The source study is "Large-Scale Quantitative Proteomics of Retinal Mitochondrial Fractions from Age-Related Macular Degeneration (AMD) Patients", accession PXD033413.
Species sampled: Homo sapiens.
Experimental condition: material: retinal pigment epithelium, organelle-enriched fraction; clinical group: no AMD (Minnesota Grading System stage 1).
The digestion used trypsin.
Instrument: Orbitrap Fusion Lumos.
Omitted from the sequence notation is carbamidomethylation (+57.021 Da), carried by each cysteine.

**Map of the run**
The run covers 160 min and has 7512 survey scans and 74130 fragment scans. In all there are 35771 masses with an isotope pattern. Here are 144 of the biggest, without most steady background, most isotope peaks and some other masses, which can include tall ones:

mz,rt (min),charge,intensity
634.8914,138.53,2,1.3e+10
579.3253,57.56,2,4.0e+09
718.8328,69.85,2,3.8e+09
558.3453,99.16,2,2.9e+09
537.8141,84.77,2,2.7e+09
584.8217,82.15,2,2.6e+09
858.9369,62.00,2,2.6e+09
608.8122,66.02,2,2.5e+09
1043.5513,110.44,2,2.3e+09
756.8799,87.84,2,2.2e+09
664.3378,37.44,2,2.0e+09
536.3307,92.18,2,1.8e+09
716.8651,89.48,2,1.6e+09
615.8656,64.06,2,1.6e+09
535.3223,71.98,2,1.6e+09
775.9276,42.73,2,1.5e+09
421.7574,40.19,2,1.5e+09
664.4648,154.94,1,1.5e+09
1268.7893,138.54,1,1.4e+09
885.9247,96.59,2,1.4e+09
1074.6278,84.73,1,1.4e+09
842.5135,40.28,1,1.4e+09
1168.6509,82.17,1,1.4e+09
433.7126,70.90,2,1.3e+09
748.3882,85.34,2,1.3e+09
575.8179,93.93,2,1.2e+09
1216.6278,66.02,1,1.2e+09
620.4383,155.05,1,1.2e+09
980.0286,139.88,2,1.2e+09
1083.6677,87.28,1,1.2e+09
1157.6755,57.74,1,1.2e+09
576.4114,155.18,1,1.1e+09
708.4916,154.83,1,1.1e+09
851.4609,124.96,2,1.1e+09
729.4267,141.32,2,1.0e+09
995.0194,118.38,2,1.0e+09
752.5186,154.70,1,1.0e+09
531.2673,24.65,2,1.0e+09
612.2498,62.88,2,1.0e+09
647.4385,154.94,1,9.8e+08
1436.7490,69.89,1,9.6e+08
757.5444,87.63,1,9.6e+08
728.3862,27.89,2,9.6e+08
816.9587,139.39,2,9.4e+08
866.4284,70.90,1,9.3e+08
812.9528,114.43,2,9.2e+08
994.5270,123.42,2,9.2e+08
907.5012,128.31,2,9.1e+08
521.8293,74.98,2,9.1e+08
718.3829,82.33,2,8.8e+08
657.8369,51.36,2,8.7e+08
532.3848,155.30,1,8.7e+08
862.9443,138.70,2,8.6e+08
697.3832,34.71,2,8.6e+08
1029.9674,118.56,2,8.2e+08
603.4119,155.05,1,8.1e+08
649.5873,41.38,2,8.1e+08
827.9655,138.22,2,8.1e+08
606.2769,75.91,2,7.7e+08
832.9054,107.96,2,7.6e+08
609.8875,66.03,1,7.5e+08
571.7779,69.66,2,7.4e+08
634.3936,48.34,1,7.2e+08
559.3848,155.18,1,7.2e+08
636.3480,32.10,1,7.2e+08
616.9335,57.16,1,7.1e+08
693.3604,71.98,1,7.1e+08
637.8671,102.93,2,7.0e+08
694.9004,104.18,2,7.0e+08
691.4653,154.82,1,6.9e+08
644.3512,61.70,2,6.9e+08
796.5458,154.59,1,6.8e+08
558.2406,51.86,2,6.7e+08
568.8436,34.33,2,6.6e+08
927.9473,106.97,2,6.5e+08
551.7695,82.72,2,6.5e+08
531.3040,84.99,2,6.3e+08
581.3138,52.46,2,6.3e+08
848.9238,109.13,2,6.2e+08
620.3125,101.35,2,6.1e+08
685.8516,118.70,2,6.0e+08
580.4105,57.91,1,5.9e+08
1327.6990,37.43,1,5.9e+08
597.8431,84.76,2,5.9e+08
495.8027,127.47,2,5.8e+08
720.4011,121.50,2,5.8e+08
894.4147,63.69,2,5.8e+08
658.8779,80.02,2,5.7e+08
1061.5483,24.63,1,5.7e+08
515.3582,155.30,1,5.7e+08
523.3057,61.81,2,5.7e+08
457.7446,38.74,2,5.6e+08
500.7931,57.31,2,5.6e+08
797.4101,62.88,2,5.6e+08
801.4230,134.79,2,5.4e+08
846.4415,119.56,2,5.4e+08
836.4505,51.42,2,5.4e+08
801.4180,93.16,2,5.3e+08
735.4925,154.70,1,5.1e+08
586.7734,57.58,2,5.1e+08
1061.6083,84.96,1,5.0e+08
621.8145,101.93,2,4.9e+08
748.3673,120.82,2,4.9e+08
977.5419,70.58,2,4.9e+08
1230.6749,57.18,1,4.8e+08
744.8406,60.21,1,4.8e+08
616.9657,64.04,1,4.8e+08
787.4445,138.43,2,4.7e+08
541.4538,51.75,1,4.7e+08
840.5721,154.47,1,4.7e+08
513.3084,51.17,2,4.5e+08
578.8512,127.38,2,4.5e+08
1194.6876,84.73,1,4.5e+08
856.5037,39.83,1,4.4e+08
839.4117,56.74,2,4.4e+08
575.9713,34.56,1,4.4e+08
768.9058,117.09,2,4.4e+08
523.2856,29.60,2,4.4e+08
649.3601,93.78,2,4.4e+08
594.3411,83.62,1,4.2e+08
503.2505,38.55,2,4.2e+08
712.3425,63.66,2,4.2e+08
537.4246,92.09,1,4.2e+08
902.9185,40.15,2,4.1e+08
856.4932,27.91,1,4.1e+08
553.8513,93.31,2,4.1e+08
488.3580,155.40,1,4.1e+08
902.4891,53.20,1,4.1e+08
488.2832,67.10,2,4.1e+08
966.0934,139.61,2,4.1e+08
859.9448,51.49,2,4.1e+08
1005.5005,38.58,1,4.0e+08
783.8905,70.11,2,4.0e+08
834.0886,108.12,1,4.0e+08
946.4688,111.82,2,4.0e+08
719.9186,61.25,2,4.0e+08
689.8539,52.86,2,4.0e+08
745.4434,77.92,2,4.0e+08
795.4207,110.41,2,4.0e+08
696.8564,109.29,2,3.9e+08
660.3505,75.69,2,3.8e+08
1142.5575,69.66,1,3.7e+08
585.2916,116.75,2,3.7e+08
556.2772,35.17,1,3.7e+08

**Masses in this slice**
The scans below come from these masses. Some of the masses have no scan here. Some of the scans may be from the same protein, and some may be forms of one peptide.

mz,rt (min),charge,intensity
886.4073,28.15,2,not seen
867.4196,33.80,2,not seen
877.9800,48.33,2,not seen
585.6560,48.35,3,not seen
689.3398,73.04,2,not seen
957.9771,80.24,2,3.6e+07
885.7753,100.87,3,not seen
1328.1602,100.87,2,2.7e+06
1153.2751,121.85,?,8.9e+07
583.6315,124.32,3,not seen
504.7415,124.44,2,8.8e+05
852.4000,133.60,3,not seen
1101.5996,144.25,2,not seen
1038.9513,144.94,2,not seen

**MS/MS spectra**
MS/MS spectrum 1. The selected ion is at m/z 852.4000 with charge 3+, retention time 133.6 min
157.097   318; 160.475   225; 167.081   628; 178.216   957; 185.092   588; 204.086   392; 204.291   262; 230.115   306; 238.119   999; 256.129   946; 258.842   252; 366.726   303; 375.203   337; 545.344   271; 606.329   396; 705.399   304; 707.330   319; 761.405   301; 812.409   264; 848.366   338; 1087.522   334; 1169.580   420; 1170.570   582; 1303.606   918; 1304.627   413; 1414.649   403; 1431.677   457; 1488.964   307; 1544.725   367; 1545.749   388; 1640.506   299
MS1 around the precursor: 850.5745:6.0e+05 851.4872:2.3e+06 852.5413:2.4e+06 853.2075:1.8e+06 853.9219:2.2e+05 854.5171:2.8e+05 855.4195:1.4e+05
Putative IDs:
* PSAFTDTQYLQDTMNHVLSCVK: fairly confident
From: Serine/threonine-protein kinase mTOR (MTOR, P42345)
Assignments:
157.097 a2
167.081 b2-H2O
185.092 b2
230.115 int. TQ
238.119 b3-H2O
256.129 b3
606.329 y5
705.399 y6
707.330 y12-H2O++
848.366 b8
1087.522 y9
1170.570 y10-H2O
1303.606 y11
1414.649 y12-NH3
1431.677 y12

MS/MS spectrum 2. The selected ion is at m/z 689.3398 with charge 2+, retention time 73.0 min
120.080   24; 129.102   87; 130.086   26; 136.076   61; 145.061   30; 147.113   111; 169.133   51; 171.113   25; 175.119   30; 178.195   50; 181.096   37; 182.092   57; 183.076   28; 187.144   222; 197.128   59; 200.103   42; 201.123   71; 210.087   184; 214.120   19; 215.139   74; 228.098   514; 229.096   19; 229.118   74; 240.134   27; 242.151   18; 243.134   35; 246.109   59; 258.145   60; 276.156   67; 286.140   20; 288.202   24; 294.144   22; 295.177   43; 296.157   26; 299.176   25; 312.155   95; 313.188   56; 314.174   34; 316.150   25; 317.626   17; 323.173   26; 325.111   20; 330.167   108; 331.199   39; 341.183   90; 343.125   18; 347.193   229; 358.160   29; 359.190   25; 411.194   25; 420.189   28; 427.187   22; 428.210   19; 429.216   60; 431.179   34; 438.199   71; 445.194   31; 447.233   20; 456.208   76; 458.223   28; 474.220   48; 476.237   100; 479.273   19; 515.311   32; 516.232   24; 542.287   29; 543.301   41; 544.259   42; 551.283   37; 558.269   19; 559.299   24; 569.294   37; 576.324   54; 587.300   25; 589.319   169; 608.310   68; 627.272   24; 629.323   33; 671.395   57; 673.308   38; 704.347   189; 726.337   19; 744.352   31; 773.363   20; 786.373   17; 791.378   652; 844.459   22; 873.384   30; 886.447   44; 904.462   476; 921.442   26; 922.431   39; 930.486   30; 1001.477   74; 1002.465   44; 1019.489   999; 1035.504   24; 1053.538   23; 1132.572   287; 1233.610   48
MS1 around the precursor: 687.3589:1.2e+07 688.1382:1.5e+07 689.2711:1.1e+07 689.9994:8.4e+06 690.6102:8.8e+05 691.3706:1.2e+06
Putative IDs:
* GSTLDLSDLEAEK: confident
From: Stearoyl-CoA desaturase (SCD, O00767)
Assignments:
129.102 y1-H2O
130.086 y1-NH3
145.061 b2
147.113 y1
187.144 int. TL-CO
197.128 int. TL-H2O
201.123 int. LS
215.139 int. TL
228.098 b3-H2O
229.118 int. LD
243.134 int. LE
246.109 b3
258.145 y2-H2O
276.156 y2
314.174 int. LEA
316.150 int. DLS
330.167 y3-NH3
331.199 a4
341.183 b4-H2O
347.193 y3
358.160 int. DLE
359.190 b4
431.179 int. DLSD
445.194 int. SDLE
456.208 b5-H2O
458.223 y4-H2O
474.220 b5
476.237 y4
569.294 b6-H2O
587.300 b6
589.319 y5
608.310 y11-H2O++
704.347 y6
773.363 y7-H2O
791.378 y7
886.447 y8-H2O
904.462 y8
1001.477 y9-H2O
1002.465 y9-NH3
1019.489 y9
1132.572 y10
1233.610 y11

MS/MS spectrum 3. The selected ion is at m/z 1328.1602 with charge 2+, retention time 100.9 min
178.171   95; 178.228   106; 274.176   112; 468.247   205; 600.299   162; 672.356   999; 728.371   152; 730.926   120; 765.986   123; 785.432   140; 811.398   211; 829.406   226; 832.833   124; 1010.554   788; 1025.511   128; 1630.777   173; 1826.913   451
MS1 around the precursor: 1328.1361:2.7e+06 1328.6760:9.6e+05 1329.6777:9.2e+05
Putative IDs:
* TPTSVNQTPVETNEFPQLPEGLEK: fairly confident
From: Bridge-like lipid transfer protein family member 1 (BLTP1, Q2LD37)
Assignments:
468.247 b5-H2O
600.299 b6
672.356 y6
728.371 b7
785.432 y7
811.398 b8-H2O
829.406 b8
1010.554 y9
1025.511 b10
1630.777 y14
1826.913 y16

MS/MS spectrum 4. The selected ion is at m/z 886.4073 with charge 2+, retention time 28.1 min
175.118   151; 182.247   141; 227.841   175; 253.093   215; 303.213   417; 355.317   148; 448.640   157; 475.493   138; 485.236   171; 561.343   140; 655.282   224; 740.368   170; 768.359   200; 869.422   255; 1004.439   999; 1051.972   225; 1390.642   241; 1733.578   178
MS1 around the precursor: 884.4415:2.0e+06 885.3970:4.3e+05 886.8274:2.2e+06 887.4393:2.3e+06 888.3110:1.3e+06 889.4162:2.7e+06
Putative IDs:
* MIHDTGIPAECQSGQK: tentative
From: Bridge-like lipid transfer protein family member 1 (BLTP1, Q2LD37), if the peptide is right
Assignments:
655.282 b6
768.359 b7
1004.439 y9
1390.642 y13

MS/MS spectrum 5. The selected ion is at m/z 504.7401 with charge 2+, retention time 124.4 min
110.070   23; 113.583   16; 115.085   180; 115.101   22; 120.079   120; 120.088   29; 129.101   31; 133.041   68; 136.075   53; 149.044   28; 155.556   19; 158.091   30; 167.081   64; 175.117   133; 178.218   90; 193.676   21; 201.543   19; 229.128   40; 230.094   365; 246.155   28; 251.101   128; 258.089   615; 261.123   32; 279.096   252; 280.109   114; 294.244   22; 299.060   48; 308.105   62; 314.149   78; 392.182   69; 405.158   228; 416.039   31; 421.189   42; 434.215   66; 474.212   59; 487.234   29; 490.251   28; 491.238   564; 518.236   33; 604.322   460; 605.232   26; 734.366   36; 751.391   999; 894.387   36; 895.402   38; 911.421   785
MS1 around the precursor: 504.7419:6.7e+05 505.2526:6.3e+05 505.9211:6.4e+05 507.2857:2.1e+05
Putative IDs:
* PCFLGGMAR: confident
From: 2-hydroxyacyl-CoA lyase 2 (ILVBL, A1L0T0)
Assignments:
120.079 imm(F)
133.041 imm(C(cam))
158.091 y1-NH3
175.117 y1
229.128 y2-NH3
230.094 a2
246.155 y2
258.089 b2
280.109 int. CF-CO
308.105 int. CF
405.158 b3
421.189 int. CFL
434.215 y4
474.212 y5-NH3
491.238 y5
604.322 y6
734.366 y7-NH3
751.391 y7
894.387 y8-NH3
911.421 y8

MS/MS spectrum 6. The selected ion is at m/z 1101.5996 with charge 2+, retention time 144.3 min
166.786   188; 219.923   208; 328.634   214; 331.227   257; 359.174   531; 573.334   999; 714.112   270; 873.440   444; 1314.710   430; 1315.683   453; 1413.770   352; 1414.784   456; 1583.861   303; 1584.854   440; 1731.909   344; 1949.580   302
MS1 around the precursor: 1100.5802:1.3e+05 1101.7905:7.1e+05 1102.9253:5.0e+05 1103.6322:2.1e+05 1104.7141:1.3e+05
Putative IDs:
* VMQLFGLVNTLLANDPTSLR: fairly confident
From: Serine/threonine-protein kinase mTOR (MTOR, P42345)
Assignments:
359.174 b3
573.334 y5
873.440 y8
1314.710 y12
1413.770 y13
1414.784 y13 isotope
1583.861 y15
1584.854 y15 isotope

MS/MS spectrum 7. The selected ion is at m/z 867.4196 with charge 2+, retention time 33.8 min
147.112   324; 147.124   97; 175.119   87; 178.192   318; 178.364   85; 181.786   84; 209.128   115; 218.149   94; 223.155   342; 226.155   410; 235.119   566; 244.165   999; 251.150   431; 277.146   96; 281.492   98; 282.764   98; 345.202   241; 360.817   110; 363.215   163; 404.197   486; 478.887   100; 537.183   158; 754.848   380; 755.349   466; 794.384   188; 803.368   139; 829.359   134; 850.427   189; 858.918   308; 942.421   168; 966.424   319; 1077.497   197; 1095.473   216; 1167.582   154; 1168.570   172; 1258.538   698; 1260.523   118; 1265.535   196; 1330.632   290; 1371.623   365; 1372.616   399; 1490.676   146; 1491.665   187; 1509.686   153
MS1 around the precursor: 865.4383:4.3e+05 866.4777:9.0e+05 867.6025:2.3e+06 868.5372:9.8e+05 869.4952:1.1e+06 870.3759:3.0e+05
Putative IDs:
* KPHLYEGDNLYCPK: confident
From: Tetratricopeptide repeat protein 7A (TTC7A, Q9ULT0)
Assignments:
147.112 y1
209.128 b2-NH3
223.155 int. HL-CO
226.155 b2
235.119 int. PH
244.165 y2
251.150 int. HL
345.202 b3-H2O
363.215 b3
404.197 y3
754.848 y12++
755.349 y12++ isotope
794.384 y6
803.368 y13++
858.918 p-NH3++
966.424 y8
1095.473 y9
1167.582 b10
1258.538 y10
1330.632 b11
1371.623 y11
1372.616 y11 isotope
1490.676 b12
1491.665 y12-NH3

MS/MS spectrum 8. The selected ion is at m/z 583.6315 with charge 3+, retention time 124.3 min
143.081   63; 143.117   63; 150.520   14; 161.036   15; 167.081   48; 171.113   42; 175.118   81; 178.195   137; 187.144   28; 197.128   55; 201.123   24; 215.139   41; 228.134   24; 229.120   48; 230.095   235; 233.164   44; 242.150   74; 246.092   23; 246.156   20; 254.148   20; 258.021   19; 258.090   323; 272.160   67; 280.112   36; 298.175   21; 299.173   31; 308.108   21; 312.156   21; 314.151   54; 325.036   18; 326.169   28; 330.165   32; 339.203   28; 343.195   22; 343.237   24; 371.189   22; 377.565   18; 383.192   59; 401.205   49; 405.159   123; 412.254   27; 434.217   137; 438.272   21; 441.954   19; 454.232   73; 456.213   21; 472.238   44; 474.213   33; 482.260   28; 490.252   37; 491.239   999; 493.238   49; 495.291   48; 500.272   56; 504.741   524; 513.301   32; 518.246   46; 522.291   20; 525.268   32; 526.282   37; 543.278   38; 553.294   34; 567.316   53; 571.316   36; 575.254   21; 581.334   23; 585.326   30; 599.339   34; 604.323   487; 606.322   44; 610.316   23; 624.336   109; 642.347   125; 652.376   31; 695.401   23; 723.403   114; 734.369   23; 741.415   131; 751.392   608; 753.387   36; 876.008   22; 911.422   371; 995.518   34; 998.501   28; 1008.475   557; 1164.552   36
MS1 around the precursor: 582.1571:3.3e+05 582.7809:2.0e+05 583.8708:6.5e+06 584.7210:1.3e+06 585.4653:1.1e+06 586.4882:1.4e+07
Against scan 5, this peptide measures about 740.41 Da heavier. Recurring here: scan 5's y1, y2, y4, y5, y6, y7 and y8. Moved by the same mass: that scan's b2 to 998.501 (b10 here).
Putative IDs:
* AAVETLGVPCFLGGMAR: confident
From: 2-hydroxyacyl-CoA lyase 2 (ILVBL, A1L0T0)
Assignments:
143.081 b2
143.117 int. AV-CO
171.113 int. AV
175.118 y1
187.144 int. TL-CO
197.128 int. VP
201.123 int. VE-CO
215.139 int. TL
228.134 int. LGG
229.120 int. VE
230.095 int. PC-CO
242.150 b3
246.092 int. GGM
246.156 y2
254.148 int. GVP
258.090 int. PC
272.160 int. TLG
280.112 int. CF-CO
308.108 int. CF
312.156 int. VET-H2O
330.165 int. VET
343.195 a4
371.189 b4
401.205 int. AVET
405.159 int. PCF
434.217 y4
454.232 b5-H2O
456.213 y8++
472.238 b5
474.213 y5-NH3
491.239 y5
504.741 y9++
518.246 int. PCFL
567.316 b6-H2O
585.326 b6
604.323 y6
624.336 b7-H2O
642.347 b7
723.403 b8-H2O
734.369 y7-NH3
741.415 b8
751.392 y7
911.422 y8
998.501 b10
1008.475 y9
1164.552 y11

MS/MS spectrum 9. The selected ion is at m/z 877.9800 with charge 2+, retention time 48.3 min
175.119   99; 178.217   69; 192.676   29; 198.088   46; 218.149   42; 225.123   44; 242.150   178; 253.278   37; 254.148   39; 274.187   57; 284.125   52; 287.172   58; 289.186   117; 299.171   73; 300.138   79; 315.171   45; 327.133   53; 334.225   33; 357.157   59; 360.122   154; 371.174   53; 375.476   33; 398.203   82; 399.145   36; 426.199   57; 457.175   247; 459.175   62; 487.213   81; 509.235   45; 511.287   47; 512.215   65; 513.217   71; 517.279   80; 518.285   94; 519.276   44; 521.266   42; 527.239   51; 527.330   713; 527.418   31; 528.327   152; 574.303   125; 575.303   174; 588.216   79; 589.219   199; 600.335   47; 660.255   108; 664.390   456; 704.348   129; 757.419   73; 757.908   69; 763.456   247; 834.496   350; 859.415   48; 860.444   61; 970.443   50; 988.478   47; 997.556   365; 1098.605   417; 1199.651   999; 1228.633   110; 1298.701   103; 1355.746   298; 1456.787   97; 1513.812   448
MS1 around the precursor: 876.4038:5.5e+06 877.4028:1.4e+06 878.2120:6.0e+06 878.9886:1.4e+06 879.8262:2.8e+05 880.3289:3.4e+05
Putative IDs:
* LQGTGVTTYAVHPGVVR: confident
From: Retinol dehydrogenase 12 (RDH12, Q96NR8)
Assignments:
175.119 y1
225.123 b2-NH3
242.150 b2
254.148 int. PGV
274.187 y2
299.171 b3
527.330 y5
600.335 y11++
664.390 y6
763.456 y7
834.496 y8
997.556 y9
1098.605 y10
1199.651 y11
1228.633 b12
1355.746 y13
1456.787 y14
1513.812 y15

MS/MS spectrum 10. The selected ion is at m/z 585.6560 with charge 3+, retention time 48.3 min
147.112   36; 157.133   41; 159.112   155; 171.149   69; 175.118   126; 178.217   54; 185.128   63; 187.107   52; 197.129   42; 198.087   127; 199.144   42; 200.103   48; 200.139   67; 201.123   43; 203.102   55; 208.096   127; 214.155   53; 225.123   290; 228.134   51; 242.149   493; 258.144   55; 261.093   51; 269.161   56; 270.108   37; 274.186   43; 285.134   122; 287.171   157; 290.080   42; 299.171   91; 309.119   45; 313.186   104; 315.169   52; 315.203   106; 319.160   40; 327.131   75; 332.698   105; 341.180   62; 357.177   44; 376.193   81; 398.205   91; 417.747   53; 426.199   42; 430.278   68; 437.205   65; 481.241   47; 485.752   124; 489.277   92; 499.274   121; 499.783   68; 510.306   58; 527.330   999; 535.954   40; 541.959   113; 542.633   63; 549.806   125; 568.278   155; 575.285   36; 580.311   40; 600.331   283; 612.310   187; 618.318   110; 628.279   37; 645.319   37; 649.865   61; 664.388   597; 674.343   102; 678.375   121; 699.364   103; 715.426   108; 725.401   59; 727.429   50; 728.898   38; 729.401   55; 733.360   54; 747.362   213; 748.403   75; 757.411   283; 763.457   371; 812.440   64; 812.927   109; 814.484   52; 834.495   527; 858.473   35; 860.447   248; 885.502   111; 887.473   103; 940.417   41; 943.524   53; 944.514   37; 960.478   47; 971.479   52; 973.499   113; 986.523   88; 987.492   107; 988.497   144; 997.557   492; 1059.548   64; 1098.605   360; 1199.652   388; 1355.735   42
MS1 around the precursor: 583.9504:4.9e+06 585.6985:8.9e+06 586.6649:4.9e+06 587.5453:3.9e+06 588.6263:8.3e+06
Same neutral mass as scan 9, at another charge and at about the same time. Shared peaks include that scan's y6, y7, y8, y9, y10, y11, y11++ and y13.
Putative IDs:
* LQGTGVTTYAVHPGVVR: confident
From: Retinol dehydrogenase 12 (RDH12, Q96NR8)
Assignments:
175.118 y1
201.123 int. VT
203.102 int. TT
214.155 a2
225.123 b2-NH3
242.149 b2
258.144 int. TGV
274.186 y2
299.171 b3
332.698 y6++
417.747 y8++
430.278 y4
437.205 int. TTYA
510.306 y5-NH3
527.330 y5
549.806 y10++
600.331 y11++
649.865 y12++
664.388 y6
678.375 y13++
728.898 y14++
729.401 y14++ isotope
748.403 y15-H2O++
757.411 y15++
763.457 y7
812.440 y16-H2O++
812.927 y16-NH3++
834.495 y8
997.557 y9
1098.605 y10
1199.652 y11
1355.735 y13
Apparently also in the isolation window: VVDALGNAIDGK [z=2] - y1 147.112, b2 199.144, y3 319.160, y7 674.343, y9 858.473, y10 973.499

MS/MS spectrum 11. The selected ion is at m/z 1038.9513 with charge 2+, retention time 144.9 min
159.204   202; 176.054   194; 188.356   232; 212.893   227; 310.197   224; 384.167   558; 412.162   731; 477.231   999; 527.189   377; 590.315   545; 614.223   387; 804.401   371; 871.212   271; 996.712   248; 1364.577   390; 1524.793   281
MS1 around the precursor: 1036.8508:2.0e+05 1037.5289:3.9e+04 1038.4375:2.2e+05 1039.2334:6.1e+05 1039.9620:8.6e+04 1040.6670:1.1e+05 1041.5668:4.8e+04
Putative IDs:
* EGGWDSVQD[-18.0106]WMDVLSGGEK: doubtful
* EGGWDS[-18.0106]VQDWMDVLSGGEK: doubtful
* EGGWD[-18.0106]SVQDWMDVLSGGEK: doubtful
The doubt is over which residue is modified.
From: ATP-binding cassette sub-family D member 3 (ABCD3, P28288), if the peptide is right
Assignments for the first candidate:
412.162 b4-H2O
477.231 y5
527.189 b5-H2O
590.315 y6
614.223 b6-H2O
804.401 y8

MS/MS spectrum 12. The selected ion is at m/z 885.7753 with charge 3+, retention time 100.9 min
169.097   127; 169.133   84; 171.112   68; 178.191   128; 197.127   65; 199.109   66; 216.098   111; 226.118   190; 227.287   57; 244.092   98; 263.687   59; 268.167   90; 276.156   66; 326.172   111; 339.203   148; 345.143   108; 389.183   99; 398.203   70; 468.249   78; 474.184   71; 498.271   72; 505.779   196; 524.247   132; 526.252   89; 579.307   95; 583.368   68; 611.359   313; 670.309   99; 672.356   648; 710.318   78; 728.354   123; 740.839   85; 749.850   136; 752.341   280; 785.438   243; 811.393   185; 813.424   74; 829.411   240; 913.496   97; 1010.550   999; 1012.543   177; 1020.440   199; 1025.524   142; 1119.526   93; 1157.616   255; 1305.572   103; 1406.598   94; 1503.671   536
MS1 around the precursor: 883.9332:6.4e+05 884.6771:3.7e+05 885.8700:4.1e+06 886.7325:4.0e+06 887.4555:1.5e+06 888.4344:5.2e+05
The same neutral mass as scan 3, in a different charge state and at about the same time. The peaks in common include that scan's b7, b8, b10, y6, y7 and y9.
Putative IDs:
* TPTSVNQTPVETNEFPQLPEGLEK: fairly confident
From: Bridge-like lipid transfer protein family member 1 (BLTP1, Q2LD37)
Assignments:
169.133 int. PV-CO
171.112 a2
197.127 int. PV
199.109 b2
216.098 int. TN
226.118 int. PQ
244.092 int. NE
276.156 y2
326.172 int. PVE
339.203 int. PQL
345.143 int. ETN
468.249 b5-H2O
474.184 int. ETNE
505.779 y9++
526.252 int. PEGLE
579.307 y10++
672.356 y6
728.354 b7
785.438 y7
811.393 b8-H2O
829.411 b8
913.496 y8
1010.550 y9
1025.524 b10
1157.616 y10
Apparently also in the isolation window: APVPTGEVYFADSFDR [z=2] - b2 169.097, b3 268.167, y4 524.247, y8 1020.440, y11 1305.572, y13 1503.671

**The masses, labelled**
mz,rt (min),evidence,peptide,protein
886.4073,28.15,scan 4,MIHDTGIPAECQSGQK (uncertain),"BLTP1, if the peptide is right"
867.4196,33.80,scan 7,KPHLYEGDNLYCPK,TTC7A
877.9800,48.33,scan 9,LQGTGVTTYAVHPGVVR,RDH12
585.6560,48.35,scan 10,LQGTGVTTYAVHPGVVR,RDH12
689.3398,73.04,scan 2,GSTLDLSDLEAEK,SCD
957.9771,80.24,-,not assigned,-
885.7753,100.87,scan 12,TPTSVNQTPVETNEFPQLPEGLEK,BLTP1
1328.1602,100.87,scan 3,TPTSVNQTPVETNEFPQLPEGLEK,BLTP1
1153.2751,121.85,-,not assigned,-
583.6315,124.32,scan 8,AAVETLGVPCFLGGMAR,ILVBL
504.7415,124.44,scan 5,PCFLGGMAR,ILVBL
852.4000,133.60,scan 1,PSAFTDTQYLQDTMNHVLSCVK,MTOR
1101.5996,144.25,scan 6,VMQLFGLVNTLLANDPTSLR,MTOR
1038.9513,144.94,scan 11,EGGWDSVQD[-18.0106]WMDVLSGGEK (only a guess),"ABCD3, if the peptide is right"

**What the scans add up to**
- Scans 1 and 6: 2 peptides of Serine/threonine-protein kinase mTOR (MTOR, P42345). These scans cover residues 404-425 and 2198-2217 of its 2549 residues.
- Scans 5 and 8: 2 peptides of 2-hydroxyacyl-CoA lyase 2 (ILVBL, A1L0T0). These scans cover residues 306-322 of its 632 residues.